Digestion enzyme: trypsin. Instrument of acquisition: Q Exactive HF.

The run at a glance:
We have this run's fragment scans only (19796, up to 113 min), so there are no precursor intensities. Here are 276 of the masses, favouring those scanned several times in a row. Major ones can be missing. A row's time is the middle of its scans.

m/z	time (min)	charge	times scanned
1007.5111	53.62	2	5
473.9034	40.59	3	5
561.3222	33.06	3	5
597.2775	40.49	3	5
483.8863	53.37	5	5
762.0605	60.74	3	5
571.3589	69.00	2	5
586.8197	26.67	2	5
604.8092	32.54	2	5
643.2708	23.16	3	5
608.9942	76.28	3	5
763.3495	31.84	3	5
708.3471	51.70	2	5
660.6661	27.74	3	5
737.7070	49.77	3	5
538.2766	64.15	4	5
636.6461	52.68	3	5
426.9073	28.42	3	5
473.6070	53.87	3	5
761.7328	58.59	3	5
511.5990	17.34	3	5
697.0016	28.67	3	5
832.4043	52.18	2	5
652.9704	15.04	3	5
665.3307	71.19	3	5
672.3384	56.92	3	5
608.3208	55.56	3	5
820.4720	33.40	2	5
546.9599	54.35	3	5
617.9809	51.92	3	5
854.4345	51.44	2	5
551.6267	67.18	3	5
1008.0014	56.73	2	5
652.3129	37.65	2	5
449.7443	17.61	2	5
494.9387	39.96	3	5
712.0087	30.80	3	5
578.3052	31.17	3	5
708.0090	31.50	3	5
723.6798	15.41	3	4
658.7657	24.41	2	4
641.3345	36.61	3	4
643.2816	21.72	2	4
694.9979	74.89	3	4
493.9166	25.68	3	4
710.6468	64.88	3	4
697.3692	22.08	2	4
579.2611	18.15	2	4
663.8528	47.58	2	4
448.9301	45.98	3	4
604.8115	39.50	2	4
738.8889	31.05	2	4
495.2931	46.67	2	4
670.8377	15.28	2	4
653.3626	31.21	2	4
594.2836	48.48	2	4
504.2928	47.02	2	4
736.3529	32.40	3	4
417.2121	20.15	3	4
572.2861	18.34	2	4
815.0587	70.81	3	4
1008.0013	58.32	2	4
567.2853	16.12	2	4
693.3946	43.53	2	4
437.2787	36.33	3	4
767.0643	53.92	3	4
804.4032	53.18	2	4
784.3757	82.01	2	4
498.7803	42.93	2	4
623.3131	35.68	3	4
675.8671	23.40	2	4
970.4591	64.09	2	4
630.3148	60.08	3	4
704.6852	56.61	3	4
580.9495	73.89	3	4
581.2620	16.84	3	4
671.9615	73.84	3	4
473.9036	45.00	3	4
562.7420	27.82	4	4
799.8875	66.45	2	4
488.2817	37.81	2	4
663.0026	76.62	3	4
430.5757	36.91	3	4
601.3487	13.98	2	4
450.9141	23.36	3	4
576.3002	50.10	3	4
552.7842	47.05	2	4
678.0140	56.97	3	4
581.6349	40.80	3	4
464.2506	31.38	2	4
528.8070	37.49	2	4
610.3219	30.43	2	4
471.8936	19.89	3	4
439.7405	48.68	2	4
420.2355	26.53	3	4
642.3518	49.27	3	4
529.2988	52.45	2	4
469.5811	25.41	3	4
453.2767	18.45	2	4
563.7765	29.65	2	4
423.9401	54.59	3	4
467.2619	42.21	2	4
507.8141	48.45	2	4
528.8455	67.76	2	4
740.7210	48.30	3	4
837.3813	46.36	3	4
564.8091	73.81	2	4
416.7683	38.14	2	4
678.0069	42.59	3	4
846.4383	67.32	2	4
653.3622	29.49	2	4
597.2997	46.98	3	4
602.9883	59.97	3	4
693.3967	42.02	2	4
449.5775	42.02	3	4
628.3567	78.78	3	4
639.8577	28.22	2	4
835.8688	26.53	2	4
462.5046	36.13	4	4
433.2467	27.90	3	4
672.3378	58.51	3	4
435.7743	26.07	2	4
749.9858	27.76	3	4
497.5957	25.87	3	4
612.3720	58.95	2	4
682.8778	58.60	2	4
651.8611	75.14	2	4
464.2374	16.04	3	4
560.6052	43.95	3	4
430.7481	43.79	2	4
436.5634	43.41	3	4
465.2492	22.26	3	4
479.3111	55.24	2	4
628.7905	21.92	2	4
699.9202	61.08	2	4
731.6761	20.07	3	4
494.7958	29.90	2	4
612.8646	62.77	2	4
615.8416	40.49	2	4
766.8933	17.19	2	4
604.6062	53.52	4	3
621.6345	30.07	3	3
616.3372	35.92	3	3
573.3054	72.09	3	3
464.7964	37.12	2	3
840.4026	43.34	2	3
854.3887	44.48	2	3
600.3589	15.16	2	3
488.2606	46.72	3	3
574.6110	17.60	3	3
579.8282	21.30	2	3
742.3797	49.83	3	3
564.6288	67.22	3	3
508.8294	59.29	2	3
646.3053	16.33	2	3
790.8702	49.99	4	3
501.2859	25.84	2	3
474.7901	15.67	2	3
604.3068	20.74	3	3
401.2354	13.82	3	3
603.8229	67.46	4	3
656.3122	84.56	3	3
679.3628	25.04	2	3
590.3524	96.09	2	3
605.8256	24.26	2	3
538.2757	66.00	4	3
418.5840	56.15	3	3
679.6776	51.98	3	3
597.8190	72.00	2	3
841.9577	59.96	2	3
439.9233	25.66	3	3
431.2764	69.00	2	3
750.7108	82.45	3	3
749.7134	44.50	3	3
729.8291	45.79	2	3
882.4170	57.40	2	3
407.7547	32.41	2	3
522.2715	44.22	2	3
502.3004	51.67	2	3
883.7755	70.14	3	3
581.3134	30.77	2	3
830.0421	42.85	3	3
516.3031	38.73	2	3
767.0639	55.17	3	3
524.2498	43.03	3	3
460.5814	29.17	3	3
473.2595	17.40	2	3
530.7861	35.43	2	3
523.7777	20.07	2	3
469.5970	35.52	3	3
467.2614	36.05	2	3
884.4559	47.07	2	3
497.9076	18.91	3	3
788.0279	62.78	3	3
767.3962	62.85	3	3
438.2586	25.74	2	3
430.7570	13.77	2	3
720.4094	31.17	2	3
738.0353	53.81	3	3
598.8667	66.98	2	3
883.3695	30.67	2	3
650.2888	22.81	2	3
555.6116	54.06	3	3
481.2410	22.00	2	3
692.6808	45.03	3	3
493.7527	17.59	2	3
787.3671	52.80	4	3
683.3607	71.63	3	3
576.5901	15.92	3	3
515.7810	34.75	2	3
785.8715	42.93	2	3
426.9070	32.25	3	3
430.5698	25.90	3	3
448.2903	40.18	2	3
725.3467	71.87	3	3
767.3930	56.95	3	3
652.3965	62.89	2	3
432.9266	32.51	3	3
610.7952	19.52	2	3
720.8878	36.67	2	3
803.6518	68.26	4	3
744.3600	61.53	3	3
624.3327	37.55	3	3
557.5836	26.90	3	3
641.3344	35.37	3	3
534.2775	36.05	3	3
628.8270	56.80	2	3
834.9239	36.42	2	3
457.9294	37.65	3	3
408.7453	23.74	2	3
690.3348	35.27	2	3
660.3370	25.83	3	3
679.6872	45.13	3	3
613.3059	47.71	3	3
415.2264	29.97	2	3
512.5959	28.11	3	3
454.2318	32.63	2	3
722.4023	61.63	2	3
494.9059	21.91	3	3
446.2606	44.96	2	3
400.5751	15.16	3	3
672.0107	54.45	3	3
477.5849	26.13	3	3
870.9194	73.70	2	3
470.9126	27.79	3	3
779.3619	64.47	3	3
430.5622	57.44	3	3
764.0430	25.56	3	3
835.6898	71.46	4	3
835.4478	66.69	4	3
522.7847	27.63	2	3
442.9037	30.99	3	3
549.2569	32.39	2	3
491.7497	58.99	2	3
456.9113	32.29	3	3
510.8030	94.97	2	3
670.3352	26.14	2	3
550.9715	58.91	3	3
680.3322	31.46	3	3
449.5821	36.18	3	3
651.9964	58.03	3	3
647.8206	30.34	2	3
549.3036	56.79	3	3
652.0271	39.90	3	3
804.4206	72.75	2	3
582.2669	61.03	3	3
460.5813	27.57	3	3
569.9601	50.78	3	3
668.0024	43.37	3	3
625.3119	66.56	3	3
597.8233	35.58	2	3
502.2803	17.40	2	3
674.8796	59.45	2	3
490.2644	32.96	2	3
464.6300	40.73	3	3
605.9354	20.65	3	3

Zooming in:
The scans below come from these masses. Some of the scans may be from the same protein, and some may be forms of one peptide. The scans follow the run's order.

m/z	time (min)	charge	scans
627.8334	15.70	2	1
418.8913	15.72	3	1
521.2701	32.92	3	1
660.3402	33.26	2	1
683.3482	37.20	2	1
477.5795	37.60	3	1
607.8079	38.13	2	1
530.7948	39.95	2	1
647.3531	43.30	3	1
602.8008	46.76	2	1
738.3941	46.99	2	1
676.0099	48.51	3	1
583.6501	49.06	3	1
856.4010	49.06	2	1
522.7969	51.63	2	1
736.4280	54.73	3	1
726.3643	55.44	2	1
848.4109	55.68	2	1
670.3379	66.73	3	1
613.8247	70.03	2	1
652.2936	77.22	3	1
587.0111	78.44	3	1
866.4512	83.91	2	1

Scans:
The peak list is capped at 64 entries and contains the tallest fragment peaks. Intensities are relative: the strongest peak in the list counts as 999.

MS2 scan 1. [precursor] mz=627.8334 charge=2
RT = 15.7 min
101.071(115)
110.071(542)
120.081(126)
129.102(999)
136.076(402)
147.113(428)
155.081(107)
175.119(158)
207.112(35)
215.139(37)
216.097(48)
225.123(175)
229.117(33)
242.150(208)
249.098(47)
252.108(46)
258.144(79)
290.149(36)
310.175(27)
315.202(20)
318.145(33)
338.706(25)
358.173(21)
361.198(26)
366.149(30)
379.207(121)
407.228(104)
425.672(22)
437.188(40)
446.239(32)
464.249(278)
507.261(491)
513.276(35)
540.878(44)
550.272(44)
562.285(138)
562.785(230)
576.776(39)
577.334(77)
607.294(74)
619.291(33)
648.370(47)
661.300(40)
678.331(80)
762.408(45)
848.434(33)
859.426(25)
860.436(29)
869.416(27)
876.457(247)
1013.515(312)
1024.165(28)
Fragment assignments: 147.11 (y1) | 310.18 (y2) | 407.23 (y3) | 464.25 (y4) | 577.33 (y5) | 648.37 (y6) | 762.41 (y7) | 876.46 (y8) | 1013.52 (y9) | 507.26 (y9++) | 242.15 (b2) | 379.21 (b3) | 607.29 (b5) | 678.33 (b6) | 848.43 (b8) | 129.10 (y1-H2O) | 446.24 (y4-H2O) | 859.43 (y8-NH3) | 225.12 (b2-NH3) | 361.20 (b3-H2O) | 661.30 (b6-NH3) | 155.08 (internal-GP) | 252.11 (internal-HN) | 318.15 (internal-GPY) | 366.15 (internal-HNN) | 437.19 (internal-HNNA) | 101.07 (immonium Q) | 110.07 (immonium H) | 136.08 (immonium Y)
Potential peptides:
#1 IQHNNAIGPYK, 0.99

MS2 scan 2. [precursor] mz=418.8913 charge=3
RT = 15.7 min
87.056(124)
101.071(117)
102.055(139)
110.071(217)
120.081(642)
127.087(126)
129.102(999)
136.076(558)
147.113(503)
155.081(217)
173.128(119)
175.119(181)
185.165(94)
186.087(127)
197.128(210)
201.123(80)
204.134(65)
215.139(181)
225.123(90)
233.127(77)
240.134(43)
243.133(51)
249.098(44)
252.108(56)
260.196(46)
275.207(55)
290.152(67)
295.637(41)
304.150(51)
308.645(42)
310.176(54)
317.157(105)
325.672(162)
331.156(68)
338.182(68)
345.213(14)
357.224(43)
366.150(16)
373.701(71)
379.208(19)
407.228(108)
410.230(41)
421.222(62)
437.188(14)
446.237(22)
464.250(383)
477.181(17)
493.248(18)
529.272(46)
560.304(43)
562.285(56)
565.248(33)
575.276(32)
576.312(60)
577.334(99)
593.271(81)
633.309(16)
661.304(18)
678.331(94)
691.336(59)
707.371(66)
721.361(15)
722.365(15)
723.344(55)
The same neutral mass as scan 1, at another charge and at about the same time. The peaks in common include scan 1's b3, b6, y1, y2, y3, y4 and y5.
Fragment assignments: 147.11 (y1) | 310.18 (y2) | 407.23 (y3) | 464.25 (y4) | 577.33 (y5) | 379.21 (b3) | 493.25 (b4) | 304.15 (b5++) | 678.33 (b6) | 129.10 (y1-H2O) | 446.24 (y4-H2O) | 560.30 (y5-NH3) | 225.12 (b2-NH3) | 295.64 (b5-NH3++) | 661.30 (b6-NH3) | 331.16 (b6-NH3++) | 366.15 (internal-HNN) | 437.19 (internal-HNNA) | 87.06 (immonium N) | 101.07 (immonium Q) | 110.07 (immonium H) | 136.08 (immonium Y)
Potential peptides:
#1 IQHNNAIGPYK, 0.99

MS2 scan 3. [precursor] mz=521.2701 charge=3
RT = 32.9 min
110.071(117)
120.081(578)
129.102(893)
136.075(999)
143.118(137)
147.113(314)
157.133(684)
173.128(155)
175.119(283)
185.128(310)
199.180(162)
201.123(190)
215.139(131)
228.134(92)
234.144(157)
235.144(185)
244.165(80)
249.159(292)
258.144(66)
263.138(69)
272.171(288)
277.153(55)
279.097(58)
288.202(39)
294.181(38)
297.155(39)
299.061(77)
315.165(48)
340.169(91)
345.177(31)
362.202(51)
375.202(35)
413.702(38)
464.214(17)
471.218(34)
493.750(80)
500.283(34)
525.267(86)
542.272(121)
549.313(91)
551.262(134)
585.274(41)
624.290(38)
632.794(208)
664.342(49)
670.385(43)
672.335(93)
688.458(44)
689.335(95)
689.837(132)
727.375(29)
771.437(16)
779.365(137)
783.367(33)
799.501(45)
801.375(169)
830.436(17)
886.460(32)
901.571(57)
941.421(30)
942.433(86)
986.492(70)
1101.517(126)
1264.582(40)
Fragment assignments: 147.11 (y1) | 234.14 (y2) | 362.20 (y3) | 525.27 (y4) | 263.14 (y4++) | 672.34 (y5) | 801.38 (y6) | 986.49 (y8) | 493.75 (y8++) | 1101.52 (y9) | 551.26 (y9++) | 1264.58 (y10) | 632.79 (y10++) | 689.34 (y11++) | 185.13 (b2) | 129.10 (y1-H2O) | 345.18 (y3-NH3) | 783.37 (y6-H2O) | 157.13 (a2) | 249.16 (internal-IY-CO) | 258.14 (internal-KE) | 277.15 (internal-IY) | 279.10 (internal-YD) | 297.16 (internal-GKE-H2O) | 315.17 (internal-GKE) | 464.21 (internal-YDGK) | 120.08 (immonium F) | 136.08 (immonium Y) | 689.84 (y11++ isotope)
Potential peptides:
#1 ALIYDGKEFYQSK, 0.99

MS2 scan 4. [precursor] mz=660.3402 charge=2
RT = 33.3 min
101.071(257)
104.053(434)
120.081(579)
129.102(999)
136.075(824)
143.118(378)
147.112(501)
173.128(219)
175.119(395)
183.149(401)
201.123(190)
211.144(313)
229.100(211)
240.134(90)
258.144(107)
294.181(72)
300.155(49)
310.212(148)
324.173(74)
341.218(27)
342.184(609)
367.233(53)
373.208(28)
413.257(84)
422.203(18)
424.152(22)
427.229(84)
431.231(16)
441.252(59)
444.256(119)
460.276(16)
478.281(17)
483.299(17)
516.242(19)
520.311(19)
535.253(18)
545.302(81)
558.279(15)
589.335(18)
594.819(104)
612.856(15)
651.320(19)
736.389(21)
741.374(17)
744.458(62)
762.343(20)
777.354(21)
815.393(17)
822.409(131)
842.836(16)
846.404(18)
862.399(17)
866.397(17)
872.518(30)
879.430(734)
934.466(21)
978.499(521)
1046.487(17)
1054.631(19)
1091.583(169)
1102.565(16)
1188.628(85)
Fragment assignments: 175.12 (y1) | 444.26 (y4) | 545.30 (y5) | 822.41 (y7) | 879.43 (y8) | 978.50 (y9) | 1091.58 (y10) | 1188.63 (y11) | 594.82 (y11++) | 229.10 (b2) | 342.18 (b3) | 441.25 (b4) | 427.23 (y4-NH3) | 862.40 (y8-NH3) | 324.17 (b3-H2O) | 413.26 (a4) | 183.15 (internal-PI-CO) | 211.14 (internal-PI) | 310.21 (internal-PIV) | 367.23 (internal-PIVG) | 104.05 (immonium M) | 136.08 (immonium Y)
Potential peptides:
#1 MPIVGYNTPATR, 0.99

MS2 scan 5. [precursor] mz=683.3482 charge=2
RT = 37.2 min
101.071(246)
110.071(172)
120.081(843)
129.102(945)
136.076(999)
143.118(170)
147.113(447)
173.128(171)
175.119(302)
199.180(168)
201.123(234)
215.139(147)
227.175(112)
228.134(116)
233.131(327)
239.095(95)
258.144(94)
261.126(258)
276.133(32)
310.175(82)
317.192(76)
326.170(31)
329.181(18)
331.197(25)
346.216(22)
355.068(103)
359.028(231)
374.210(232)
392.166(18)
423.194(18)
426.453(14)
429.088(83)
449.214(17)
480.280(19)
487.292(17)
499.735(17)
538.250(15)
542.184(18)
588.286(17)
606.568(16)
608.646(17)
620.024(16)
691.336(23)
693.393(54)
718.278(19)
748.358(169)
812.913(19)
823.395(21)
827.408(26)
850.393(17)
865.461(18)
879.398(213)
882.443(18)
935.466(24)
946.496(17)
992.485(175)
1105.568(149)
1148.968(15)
Fragment assignments: 175.12 (y1) | 317.19 (y3) | 691.34 (y7) | 748.36 (y8) | 879.40 (y9) | 992.49 (y10) | 1105.57 (y11) | 261.13 (b2) | 374.21 (b3) | 487.29 (b4) | 233.13 (a2) | 346.22 (a3)
Potential peptides:
#1 M[Oxidation]IILMGSATDAAR, 0.99

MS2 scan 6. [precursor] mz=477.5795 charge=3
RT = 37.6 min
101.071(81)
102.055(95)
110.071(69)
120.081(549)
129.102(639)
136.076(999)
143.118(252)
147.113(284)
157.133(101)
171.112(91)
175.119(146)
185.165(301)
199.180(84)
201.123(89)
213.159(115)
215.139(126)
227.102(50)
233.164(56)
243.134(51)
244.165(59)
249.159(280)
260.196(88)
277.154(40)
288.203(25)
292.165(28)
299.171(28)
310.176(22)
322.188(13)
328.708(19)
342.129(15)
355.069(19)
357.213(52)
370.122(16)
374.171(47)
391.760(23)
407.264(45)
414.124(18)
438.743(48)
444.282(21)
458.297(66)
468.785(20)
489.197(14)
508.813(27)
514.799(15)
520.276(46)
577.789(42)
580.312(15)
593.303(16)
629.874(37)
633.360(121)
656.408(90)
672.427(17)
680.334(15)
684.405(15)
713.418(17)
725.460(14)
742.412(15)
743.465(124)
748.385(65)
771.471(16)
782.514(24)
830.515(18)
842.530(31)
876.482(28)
Fragment assignments: 147.11 (y1) | 260.20 (y2) | 407.26 (y3) | 633.36 (y5) | 748.39 (y6) | 876.48 (y7) | 438.74 (y7++) | 520.28 (y8++) | 577.79 (y9++) | 277.15 (b2) | 129.10 (y1-H2O) | 374.17 (b3-H2O) | 249.16 (a2) | 227.10 (internal-PE) | 292.17 (internal-YK) | 342.13 (internal-DPE) | 489.20 (internal-DPEF) | 102.06 (immonium E) | 120.08 (immonium F) | 136.08 (immonium Y)
Potential peptides:
#1 YIDYKDPEFLK, 0.99

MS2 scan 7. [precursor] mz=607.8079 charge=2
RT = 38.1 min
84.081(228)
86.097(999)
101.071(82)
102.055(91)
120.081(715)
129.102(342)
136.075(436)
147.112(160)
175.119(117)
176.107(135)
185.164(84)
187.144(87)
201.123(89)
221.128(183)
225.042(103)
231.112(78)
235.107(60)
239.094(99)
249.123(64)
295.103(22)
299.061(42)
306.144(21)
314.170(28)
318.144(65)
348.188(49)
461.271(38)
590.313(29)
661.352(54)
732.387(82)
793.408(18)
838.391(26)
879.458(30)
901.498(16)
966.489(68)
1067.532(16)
Fragment assignments: 147.11 (y1) | 348.19 (y3) | 461.27 (y4) | 590.31 (y5) | 661.35 (y6) | 732.39 (y7) | 879.46 (y8) | 966.49 (y9) | 1067.53 (y10) | 249.12 (b2) | 129.10 (y1-H2O) | 231.11 (b2-H2O) | 318.14 (b3-H2O) | 221.13 (a2) | 235.11 (internal-SF) | 306.14 (internal-SFA) | 314.17 (internal-AEL) | 84.08 (immonium K-NH3) | 86.10 (immonium L/I) | 102.06 (immonium E) | 120.08 (immonium F)
Potential peptides:
#1 FTSFAAELNSK, 0.99

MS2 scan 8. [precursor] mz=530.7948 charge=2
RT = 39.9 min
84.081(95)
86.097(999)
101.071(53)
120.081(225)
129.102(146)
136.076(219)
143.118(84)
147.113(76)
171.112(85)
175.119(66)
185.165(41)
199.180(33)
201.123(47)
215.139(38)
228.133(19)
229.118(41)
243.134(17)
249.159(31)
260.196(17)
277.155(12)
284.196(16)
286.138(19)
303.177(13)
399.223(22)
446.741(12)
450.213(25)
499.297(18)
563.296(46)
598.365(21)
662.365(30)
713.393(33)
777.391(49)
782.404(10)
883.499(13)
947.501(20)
Fragment assignments: 175.12 (y1) | 303.18 (y2) | 450.21 (y3) | 563.30 (y4) | 662.37 (y5) | 777.39 (y6) | 947.50 (y8) | 171.11 (b2) | 284.20 (b3) | 399.22 (b4) | 499.30 (y4-CH4SO) | 598.37 (y5-CH4SO) | 713.39 (y6-CH4SO) | 883.50 (y8-CH4SO) | 143.12 (a2) | 201.12 (internal-LD-CO) | 229.12 (internal-LD) | 286.14 (internal-GLD) | 86.10 (immonium L/I) | 101.07 (immonium Q)
Potential peptides:
#1 LGLDVIM[Oxidation]QR, 0.99

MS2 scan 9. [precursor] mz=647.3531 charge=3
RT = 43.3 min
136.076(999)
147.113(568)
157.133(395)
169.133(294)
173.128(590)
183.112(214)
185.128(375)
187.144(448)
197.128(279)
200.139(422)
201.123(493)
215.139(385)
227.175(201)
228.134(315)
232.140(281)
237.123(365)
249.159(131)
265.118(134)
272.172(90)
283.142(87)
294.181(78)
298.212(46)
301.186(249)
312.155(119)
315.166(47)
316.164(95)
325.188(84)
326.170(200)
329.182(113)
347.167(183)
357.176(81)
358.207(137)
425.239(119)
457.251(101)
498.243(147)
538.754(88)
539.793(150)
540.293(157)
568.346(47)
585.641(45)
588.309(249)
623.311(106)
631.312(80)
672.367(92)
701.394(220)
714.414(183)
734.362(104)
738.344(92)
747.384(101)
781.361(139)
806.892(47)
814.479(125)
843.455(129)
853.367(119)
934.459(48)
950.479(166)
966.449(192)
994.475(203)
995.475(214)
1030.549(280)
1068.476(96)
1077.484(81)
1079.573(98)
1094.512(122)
Fragment assignments: 147.11 (y1) | 301.19 (y3) | 714.41 (y7) | 843.46 (y8) | 585.64 (y17+++) | 185.13 (b2) | 157.13 (a2)
Potential peptides:
#1 ALPVEVTN[Deamidated]GTLEGDIKPGK isolated at M+1, 0.55
#2 something unlisted, 0.45

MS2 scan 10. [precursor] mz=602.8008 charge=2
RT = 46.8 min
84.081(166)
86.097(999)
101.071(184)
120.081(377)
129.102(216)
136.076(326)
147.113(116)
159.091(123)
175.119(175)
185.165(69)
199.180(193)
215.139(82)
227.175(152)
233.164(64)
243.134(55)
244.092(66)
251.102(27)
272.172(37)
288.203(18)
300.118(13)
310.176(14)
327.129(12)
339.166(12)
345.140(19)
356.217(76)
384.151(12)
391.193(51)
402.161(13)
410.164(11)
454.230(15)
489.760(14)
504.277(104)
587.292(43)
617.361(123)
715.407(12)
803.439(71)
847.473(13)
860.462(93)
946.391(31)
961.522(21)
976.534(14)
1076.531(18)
Fragment assignments: 175.12 (y1) | 391.19 (y3) | 504.28 (y4) | 617.36 (y5) | 803.44 (y6) | 860.46 (y7) | 1076.53 (y9) | 244.09 (b3) | 345.14 (b4) | 402.16 (b5) | 327.13 (b4-H2O) | 384.15 (b5-H2O) | 101.07 (a2) | 199.18 (internal-LL-CO) | 215.14 (internal-LT) | 227.18 (internal-LL) | 86.10 (immonium L/I) | 159.09 (immonium W)
Potential peptides:
#1 GADTGWLLTDR, 0.99

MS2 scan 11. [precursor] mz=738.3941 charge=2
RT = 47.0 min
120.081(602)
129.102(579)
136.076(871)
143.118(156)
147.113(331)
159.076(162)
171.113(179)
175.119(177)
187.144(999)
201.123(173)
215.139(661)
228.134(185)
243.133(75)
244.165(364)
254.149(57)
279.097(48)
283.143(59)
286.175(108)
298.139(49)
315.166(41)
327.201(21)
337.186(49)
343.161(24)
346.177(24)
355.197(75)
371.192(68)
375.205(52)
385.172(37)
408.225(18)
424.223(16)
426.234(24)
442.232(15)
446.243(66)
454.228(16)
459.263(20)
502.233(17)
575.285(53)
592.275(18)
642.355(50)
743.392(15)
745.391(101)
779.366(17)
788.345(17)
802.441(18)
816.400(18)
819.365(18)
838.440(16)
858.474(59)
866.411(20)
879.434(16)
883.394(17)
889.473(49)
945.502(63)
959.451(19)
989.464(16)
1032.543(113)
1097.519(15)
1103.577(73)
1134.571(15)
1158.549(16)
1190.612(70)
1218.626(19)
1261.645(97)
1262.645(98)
Fragment assignments: 147.11 (y1) | 244.17 (y2) | 375.21 (y3) | 446.24 (y4) | 575.29 (y5) | 745.39 (y7) | 858.47 (y8) | 945.50 (y9) | 1032.54 (y10) | 1103.58 (y11) | 1190.61 (y12) | 1261.65 (y13) | 215.14 (b2) | 286.18 (b3) | 129.10 (y1-H2O) | 355.20 (b4-H2O) | 426.23 (b5-H2O) | 187.14 (a2) | 143.12 (internal-LG-CO) | 159.08 (internal-AS) | 171.11 (internal-LG) | 201.12 (internal-SL) | 243.13 (internal-LE) | 371.19 (internal-GLEA) | 1262.65 (y13 isotope)
Potential peptides:
#1 TLASASSLGLEAMPK, 0.99

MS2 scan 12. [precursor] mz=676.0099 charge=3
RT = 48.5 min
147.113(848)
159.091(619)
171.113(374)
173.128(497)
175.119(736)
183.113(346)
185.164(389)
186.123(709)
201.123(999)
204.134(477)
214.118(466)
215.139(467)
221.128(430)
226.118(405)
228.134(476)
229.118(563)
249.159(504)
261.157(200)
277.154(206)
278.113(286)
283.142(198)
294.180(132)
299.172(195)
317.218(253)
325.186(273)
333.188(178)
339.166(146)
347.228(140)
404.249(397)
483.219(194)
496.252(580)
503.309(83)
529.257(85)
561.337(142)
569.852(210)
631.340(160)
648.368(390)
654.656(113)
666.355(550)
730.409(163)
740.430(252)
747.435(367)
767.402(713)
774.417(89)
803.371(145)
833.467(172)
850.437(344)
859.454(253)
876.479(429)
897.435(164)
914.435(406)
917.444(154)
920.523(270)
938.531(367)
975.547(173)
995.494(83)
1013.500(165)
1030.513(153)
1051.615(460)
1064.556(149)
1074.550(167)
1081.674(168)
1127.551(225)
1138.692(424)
Fragment assignments: 175.12 (y1) | 333.19 (y3) | 496.25 (y4) | 666.36 (y6) | 767.40 (y7) | 914.44 (y8) | 1013.50 (y9) | 1127.55 (y10) | 850.44 (y8-CH4SO) | 483.22 (b5-H2O)
Potential peptides:
#1 GVNTELNAVNVM[Oxidation]TGIYTGR isolated at M+1, 0.90

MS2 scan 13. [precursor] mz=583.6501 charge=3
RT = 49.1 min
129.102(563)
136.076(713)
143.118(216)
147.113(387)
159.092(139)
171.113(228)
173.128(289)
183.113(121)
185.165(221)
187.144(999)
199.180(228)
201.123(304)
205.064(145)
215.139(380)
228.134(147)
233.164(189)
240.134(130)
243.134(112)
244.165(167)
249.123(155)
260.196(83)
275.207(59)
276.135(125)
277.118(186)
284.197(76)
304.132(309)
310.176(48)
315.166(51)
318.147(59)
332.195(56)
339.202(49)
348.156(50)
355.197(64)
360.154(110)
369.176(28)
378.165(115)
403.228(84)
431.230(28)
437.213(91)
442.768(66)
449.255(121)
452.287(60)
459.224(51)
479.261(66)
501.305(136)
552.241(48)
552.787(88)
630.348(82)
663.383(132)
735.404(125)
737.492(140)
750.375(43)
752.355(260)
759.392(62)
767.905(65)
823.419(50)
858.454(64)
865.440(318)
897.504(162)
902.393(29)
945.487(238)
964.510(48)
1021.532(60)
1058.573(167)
Fragment assignments: 147.11 (y1) | 275.21 (y2) | 501.31 (y4) | 630.35 (y5) | 759.39 (y6) | 858.45 (y7) | 945.49 (y8) | 1058.57 (y9) | 767.91 (y13++) | 215.14 (b2) | 129.10 (y1-H2O) | 187.14 (a2) | 355.20 (internal-PEK) | 360.15 (internal-FET-H2O) | 378.17 (internal-FET)
Potential peptides:
#1 TIFETVISVEEPEKK, 0.99

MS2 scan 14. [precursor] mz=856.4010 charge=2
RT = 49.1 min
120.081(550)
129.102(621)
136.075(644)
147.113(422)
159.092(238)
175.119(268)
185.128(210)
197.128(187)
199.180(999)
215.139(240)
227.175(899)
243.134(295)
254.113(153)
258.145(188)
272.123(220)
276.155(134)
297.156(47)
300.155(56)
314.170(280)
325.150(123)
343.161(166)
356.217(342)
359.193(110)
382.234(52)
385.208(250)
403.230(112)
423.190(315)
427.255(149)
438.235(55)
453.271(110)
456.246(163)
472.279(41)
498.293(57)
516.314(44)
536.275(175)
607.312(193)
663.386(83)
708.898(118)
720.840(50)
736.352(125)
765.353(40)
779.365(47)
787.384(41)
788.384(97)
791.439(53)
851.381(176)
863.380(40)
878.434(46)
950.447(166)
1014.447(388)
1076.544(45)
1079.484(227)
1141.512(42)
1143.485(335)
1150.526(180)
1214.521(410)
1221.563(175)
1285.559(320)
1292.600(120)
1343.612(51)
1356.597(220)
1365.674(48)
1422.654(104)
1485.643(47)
Fragment assignments: 147.11 (y1) | 276.16 (y2) | 423.19 (y3) | 536.28 (y4) | 607.31 (y5) | 736.35 (y6) | 851.38 (y7) | 1014.45 (y8) | 1143.49 (y9) | 1214.52 (y10) | 1285.56 (y11) | 1356.60 (y12) | 1485.64 (y13) | 227.18 (b2) | 356.22 (b3) | 427.26 (b4) | 498.29 (b5) | 129.10 (y1-H2O) | 258.15 (y2-H2O) | 359.19 (y3-CH4SO) | 472.28 (y4-CH4SO) | 787.38 (y7-CH4SO) | 950.45 (y8-CH4SO) | 1079.48 (y9-CH4SO) | 1150.53 (y10-CH4SO) | 1221.56 (y11-CH4SO) | 1292.60 (y12-CH4SO) | 199.18 (a2) | 185.13 (internal-AL) | 215.14 (internal-LE-CO) | 243.13 (internal-LE) | 254.11 (internal-EAA-H2O) | 272.12 (internal-EAA) | 314.17 (internal-LEA) | 343.16 (internal-EAAA) | 385.21 (internal-LEAA) | 136.08 (immonium Y)
Potential peptides:
#1 LLEAAAEYDEALM[Oxidation]EK, 0.90

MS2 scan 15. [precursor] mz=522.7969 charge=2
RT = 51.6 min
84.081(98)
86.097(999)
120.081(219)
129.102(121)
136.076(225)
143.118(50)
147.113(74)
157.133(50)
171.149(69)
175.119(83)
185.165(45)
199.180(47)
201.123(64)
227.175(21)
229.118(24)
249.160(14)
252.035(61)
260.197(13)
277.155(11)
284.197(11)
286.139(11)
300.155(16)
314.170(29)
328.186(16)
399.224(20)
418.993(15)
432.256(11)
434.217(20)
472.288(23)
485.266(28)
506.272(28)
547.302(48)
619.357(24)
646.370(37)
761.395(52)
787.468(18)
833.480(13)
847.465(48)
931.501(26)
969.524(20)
Relative to scan 8, the neutral mass is about 16.00 Da lighter. The peaks in common include scan 8's b3, b4 and y1. Moved by the same mass: scan 8's y3 to 434.22, y4 to 547.30, y5 to 646.37, y6 to 761.40, y8 to 931.50.
Fragment assignments: 175.12 (y1) | 434.22 (y3) | 547.30 (y4) | 646.37 (y5) | 761.40 (y6) | 931.50 (y8) | 284.20 (b3) | 399.22 (b4) | 143.12 (a2) | 201.12 (internal-LD-CO) | 229.12 (internal-LD) | 286.14 (internal-GLD) | 328.19 (internal-LDV) | 86.10 (immonium L/I)
Potential peptides:
#1 LGLDVIMQR, 0.99
Further peaks fit a co-eluting peptide: VVDLLAPYR, 2+, precursor 523.31. Ions: 314.17 (b3) | 506.27 (y4) | 619.36 (y5) | 847.47 (y7)

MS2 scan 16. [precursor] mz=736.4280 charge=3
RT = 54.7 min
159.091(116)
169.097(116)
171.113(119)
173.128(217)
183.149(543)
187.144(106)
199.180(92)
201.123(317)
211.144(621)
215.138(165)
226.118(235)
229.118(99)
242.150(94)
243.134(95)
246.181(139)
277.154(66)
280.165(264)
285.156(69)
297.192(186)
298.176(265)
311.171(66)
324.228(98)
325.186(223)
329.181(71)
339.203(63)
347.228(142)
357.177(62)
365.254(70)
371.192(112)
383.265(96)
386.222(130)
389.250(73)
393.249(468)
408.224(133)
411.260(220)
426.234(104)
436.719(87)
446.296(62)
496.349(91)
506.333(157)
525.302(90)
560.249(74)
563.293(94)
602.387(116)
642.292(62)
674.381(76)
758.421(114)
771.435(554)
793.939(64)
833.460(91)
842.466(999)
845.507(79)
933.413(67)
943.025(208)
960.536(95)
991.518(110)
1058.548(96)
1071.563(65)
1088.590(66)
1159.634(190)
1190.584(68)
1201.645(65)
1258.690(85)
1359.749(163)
Fragment assignments: 246.18 (y2) | 347.23 (y3) | 446.30 (y4) | 602.39 (y6) | 845.51 (y8) | 960.54 (y9) | 1088.59 (y10) | 1159.63 (y11) | 1258.69 (y12) | 1359.75 (y13) | 758.42 (y15++) | 793.94 (y16++) | 842.47 (y17++) | 211.14 (b2) | 324.23 (b3) | 411.26 (b4) | 215.14 (y4-NH3++) | 1071.56 (y10-NH3) | 833.46 (y17-H2O++) | 393.25 (b4-H2O) | 506.33 (b5-H2O) | 183.15 (a2) | 383.27 (a4) | 169.10 (internal-PA) | 171.11 (internal-VA) | 173.13 (internal-IS-CO) | 201.12 (internal-IS) | 226.12 (internal-PAG) | 280.17 (internal-PIS-H2O) | 298.18 (internal-PIS) | 325.19 (internal-PAGV) | 329.18 (internal-AGVT) | 339.20 (internal-IPAG) | 371.19 (internal-DGVV) | 426.23 (internal-PAGVT) | 525.30 (internal-PAGVTV)
Potential peptides:
#1 LPISIPAGVTVAQDKDGVVTVK, 0.99

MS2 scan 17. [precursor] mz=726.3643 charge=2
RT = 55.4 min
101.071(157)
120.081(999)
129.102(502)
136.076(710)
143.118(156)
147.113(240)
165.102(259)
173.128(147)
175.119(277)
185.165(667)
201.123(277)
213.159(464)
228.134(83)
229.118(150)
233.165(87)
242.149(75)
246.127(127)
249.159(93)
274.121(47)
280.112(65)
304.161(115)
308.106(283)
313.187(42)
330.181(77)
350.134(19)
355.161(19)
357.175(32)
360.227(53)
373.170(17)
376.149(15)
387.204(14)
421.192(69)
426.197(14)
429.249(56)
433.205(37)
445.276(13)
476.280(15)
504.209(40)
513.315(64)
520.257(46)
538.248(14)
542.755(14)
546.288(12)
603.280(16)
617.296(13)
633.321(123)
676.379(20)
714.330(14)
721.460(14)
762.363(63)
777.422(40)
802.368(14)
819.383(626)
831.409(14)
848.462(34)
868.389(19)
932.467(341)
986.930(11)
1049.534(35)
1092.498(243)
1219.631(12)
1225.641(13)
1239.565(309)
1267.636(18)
Fragment assignments: 175.12 (y1) | 304.16 (y2) | 433.21 (y3) | 546.29 (y4) | 633.32 (y5) | 762.36 (y6) | 819.38 (y7) | 932.47 (y8) | 1092.50 (y9) | 1239.57 (y10) | 213.16 (b2) | 360.23 (b3) | 520.26 (b4) | 373.17 (y6-NH3++) | 185.17 (a2) | 173.13 (internal-SL-CO) | 201.12 (internal-SL) | 246.13 (internal-C[Carbamidomethyl]I-CO) | 274.12 (internal-C[Carbamidomethyl]I) | 280.11 (internal-FC[Carbamidomethyl]-CO) | 308.11 (internal-FC[Carbamidomethyl]) | 421.19 (internal-IFC[Carbamidomethyl]) | 120.08 (immonium F)
Potential peptides:
#1 VIFC[Carbamidomethyl]IGESLEER, 0.99

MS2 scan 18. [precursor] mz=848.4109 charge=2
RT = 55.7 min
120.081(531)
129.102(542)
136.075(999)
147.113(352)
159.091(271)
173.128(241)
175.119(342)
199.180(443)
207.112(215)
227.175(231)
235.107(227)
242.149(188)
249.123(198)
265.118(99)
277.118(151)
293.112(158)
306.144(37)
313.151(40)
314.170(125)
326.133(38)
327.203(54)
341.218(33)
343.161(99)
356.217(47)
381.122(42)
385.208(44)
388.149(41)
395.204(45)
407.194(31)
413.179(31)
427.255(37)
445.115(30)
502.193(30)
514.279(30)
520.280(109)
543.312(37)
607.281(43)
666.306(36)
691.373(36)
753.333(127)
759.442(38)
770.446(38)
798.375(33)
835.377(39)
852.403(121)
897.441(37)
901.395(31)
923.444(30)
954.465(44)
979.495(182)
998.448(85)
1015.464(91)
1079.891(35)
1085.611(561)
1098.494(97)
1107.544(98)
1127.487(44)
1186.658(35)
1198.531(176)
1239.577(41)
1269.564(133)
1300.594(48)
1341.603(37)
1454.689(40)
Against scan 14, this peptide measures about 15.98 Da lighter. Recurring here: that scan's b2, b3, b4 and y1. Moved by the same mass: that scan's y8 to 998.45, y9 to 1127.49, y10 to 1198.53, y11 to 1269.56.
Fragment assignments: 147.11 (y1) | 407.19 (y3) | 520.28 (y4) | 835.38 (y7) | 998.45 (y8) | 1127.49 (y9) | 1198.53 (y10) | 1269.56 (y11) | 227.18 (b2) | 356.22 (b3) | 427.26 (b4) | 129.10 (y1-H2O) | 199.18 (a2) | 314.17 (internal-LEA) | 343.16 (internal-EAAA) | 385.21 (internal-LEAA) | 136.08 (immonium Y)
Potential peptides:
#1 LLEAAAEYDEALMEK, 0.99

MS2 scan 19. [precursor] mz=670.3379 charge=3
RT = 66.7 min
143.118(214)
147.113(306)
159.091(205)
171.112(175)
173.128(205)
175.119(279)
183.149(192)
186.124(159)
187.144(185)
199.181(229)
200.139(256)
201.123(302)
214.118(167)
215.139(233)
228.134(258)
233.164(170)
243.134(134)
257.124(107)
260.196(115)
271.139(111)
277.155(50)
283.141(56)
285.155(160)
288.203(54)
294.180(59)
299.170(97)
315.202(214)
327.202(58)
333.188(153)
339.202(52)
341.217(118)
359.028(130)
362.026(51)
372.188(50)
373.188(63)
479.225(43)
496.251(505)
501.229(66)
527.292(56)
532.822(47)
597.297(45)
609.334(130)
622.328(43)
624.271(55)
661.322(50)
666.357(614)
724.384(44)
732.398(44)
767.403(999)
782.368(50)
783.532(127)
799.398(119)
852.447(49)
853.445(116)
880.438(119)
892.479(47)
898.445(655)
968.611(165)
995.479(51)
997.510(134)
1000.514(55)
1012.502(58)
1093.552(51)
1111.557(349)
Fragment assignments: 175.12 (y1) | 333.19 (y3) | 496.25 (y4) | 609.33 (y5) | 666.36 (y6) | 767.40 (y7) | 997.51 (y9) | 271.14 (b3) | 372.19 (b4) | 501.23 (b5) | 799.40 (b8) | 1012.50 (b10) | 479.23 (y4-NH3) | 782.37 (b8-NH3) | 995.48 (b10-NH3) | 1093.55 (b11-H2O) | 143.12 (internal-AV-CO) | 171.11 (internal-AV) | 186.12 (internal-VN-CO) | 200.14 (internal-LN-CO) | 214.12 (internal-VN) | 215.14 (internal-EL-CO) | 228.13 (internal-LN) | 243.13 (internal-EL) | 277.16 (internal-IY) | 285.16 (internal-NAV) | 299.17 (internal-LNA)
Potential peptides:
#1 GVNTELNAVNVMTGIYTGR, 0.90

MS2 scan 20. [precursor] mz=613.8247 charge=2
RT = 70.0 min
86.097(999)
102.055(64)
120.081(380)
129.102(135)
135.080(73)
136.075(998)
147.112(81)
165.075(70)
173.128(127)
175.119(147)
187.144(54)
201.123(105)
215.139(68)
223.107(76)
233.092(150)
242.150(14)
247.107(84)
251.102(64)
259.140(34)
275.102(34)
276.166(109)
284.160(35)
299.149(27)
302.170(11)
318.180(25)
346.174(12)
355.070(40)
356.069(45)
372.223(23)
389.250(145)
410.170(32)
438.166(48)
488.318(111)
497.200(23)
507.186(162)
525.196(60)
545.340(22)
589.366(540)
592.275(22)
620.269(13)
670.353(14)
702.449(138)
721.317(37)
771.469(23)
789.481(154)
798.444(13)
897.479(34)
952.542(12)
Fragment assignments: 175.12 (y1) | 276.17 (y2) | 389.25 (y3) | 488.32 (y4) | 589.37 (y5) | 702.45 (y6) | 789.48 (y7) | 952.54 (y8) | 275.10 (b2) | 438.17 (b3) | 525.20 (b4) | 259.14 (y2-NH3) | 372.22 (y3-NH3) | 771.47 (y7-H2O) | 507.19 (b4-H2O) | 620.27 (b5-H2O) | 721.32 (b6-H2O) | 247.11 (a2) | 410.17 (a3) | 497.20 (a4) | 173.13 (internal-SL-CO) | 187.14 (internal-LT-CO) | 201.12 (internal-SL) | 215.14 (internal-LT) | 223.11 (internal-YS-CO) | 233.09 (internal-YS-H2O) | 251.10 (internal-YS) | 284.16 (internal-SLT-H2O) | 302.17 (internal-SLT) | 86.10 (immonium L/I) | 136.08 (immonium Y)
Potential peptides:
#1 [Gln->pyro-Glu]-QYYSLTVLTR, 0.99

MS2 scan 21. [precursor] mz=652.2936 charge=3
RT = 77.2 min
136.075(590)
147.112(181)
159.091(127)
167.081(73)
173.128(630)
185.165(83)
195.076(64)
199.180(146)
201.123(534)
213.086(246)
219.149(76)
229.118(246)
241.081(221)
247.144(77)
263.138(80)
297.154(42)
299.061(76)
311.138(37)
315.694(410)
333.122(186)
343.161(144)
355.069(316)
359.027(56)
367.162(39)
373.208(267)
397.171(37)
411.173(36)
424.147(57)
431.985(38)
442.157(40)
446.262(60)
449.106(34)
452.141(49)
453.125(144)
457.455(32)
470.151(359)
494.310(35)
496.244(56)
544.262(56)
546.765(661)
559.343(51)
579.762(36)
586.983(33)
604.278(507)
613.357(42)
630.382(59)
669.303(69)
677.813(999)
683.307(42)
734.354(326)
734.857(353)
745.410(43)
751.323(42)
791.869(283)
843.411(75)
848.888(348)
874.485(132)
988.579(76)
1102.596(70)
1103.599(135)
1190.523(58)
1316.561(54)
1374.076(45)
Fragment assignments: 630.38 (y4) | 315.69 (y4++) | 745.41 (y5) | 373.21 (y5++) | 496.24 (y7++) | 546.77 (y8++) | 604.28 (y9++) | 677.81 (y10++) | 734.35 (y11++) | 791.87 (y12++) | 848.89 (y13++) | 613.36 (y4-NH3) | 843.41 (y6-NH3) | 1190.52 (y9-NH3) | 669.30 (y10-NH3++) | 241.08 (b2-H2O) | 470.15 (b4-H2O) | 201.12 (internal-DL-CO) | 229.12 (internal-DL) | 343.16 (internal-NDL) | 159.09 (immonium W) | 734.86 (y11++ isotope)
Potential peptides:
#1 EENDLFDTMDDWLRR, 0.99

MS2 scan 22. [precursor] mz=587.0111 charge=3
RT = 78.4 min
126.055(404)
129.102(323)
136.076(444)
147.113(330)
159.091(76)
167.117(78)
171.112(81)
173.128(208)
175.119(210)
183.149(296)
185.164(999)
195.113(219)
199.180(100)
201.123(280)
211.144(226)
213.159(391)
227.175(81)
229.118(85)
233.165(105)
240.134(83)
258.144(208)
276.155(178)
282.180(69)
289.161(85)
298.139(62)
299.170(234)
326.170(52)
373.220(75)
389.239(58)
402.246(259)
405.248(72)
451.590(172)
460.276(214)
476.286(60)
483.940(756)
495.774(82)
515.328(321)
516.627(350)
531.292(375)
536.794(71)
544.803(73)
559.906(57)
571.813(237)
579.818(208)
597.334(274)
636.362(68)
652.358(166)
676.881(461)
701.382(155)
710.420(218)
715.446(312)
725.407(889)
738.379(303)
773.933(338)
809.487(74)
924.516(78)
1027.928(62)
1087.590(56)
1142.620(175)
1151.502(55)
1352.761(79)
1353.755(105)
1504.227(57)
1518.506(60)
Fragment assignments: 147.11 (y1) | 276.16 (y2) | 389.24 (y3) | 460.28 (y4) | 597.33 (y5) | 299.17 (y5++) | 710.42 (y6) | 809.49 (y7) | 405.25 (y7++) | 924.52 (y8) | 1142.62 (y10) | 571.81 (y10++) | 1352.76 (y12) | 676.88 (y12++) | 725.41 (y13++) | 483.94 (y13+++) | 773.93 (y14++) | 213.16 (b2) | 129.10 (y1-H2O) | 258.14 (y2-H2O) | 185.16 (a2) | 167.12 (internal-PP-CO) | 183.15 (internal-PL-CO) | 195.11 (internal-PP) | 211.14 (internal-PL) | 282.18 (internal-PLA) | 476.29 (internal-PPPLA) | 1353.76 (y12 isotope)
Potential peptides:
#1 LVPPPLAFDVLHAIEK, 0.75
#2 something unlisted, 0.25

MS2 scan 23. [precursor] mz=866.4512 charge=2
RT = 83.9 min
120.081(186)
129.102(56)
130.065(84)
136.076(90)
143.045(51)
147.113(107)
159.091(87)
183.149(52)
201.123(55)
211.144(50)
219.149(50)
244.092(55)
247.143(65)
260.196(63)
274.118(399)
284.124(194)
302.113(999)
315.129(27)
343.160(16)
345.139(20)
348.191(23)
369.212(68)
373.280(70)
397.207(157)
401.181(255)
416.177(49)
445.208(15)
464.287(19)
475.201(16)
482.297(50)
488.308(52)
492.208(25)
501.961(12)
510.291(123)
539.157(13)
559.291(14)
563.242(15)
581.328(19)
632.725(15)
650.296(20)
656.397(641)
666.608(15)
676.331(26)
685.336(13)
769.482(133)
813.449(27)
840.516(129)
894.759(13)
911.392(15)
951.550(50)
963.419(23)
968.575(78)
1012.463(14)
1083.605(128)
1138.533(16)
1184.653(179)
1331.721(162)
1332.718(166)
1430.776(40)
Fragment assignments: 147.11 (y1) | 260.20 (y2) | 373.28 (y3) | 488.31 (y4) | 656.40 (y6) | 769.48 (y7) | 840.52 (y8) | 968.58 (y9) | 1083.61 (y10) | 1184.65 (y11) | 1331.72 (y12) | 1430.78 (y13) | 302.11 (b2) | 401.18 (b3) | 963.42 (b8) | 129.10 (y1-H2O) | 951.55 (y9-NH3) | 274.12 (a2) | 183.15 (internal-LP-CO) | 211.14 (internal-LP) | 219.15 (internal-VF-CO) | 244.09 (internal-DQ) | 247.14 (internal-VF) | 284.12 (internal-PAD) | 315.13 (internal-DQA) | 345.14 (internal-TDQ) | 348.19 (internal-VFT) | 397.21 (internal-LPAD) | 416.18 (internal-TDQA) | 492.21 (internal-FTDQ) | 510.29 (internal-PADLI) | 120.08 (immonium F) | 159.09 (immonium W) | 1332.72 (y12 isotope)
Potential peptides:
#1 DWVFTDQALPADLIK, 0.99

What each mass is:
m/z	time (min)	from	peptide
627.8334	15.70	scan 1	IQHNNAIGPYK
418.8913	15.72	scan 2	IQHNNAIGPYK
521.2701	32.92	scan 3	ALIYDGKEFYQSK
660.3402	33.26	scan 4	MPIVGYNTPATR
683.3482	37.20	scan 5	M[Oxidation]IILMGSATDAAR
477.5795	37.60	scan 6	YIDYKDPEFLK
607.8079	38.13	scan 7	FTSFAAELNSK
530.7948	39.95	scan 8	LGLDVIM[Oxidation]QR
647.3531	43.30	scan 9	ALPVEVTN[Deamidated]GTLEGDIKPGK isolated at M+1 (uncertain)
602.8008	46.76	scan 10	GADTGWLLTDR
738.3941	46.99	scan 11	TLASASSLGLEAMPK
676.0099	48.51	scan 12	GVNTELNAVNVM[Oxidation]TGIYTGR isolated at M+1
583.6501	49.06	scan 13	TIFETVISVEEPEKK
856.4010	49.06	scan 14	LLEAAAEYDEALM[Oxidation]EK
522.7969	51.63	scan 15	LGLDVIMQR
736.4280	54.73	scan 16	LPISIPAGVTVAQDKDGVVTVK
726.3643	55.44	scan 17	VIFC[Carbamidomethyl]IGESLEER
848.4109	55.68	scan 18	LLEAAAEYDEALMEK
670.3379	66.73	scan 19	GVNTELNAVNVMTGIYTGR
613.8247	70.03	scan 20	[Gln->pyro-Glu]-QYYSLTVLTR
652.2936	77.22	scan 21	EENDLFDTMDDWLRR
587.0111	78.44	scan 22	LVPPPLAFDVLHAIEK (uncertain)
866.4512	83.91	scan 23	DWVFTDQALPADLIK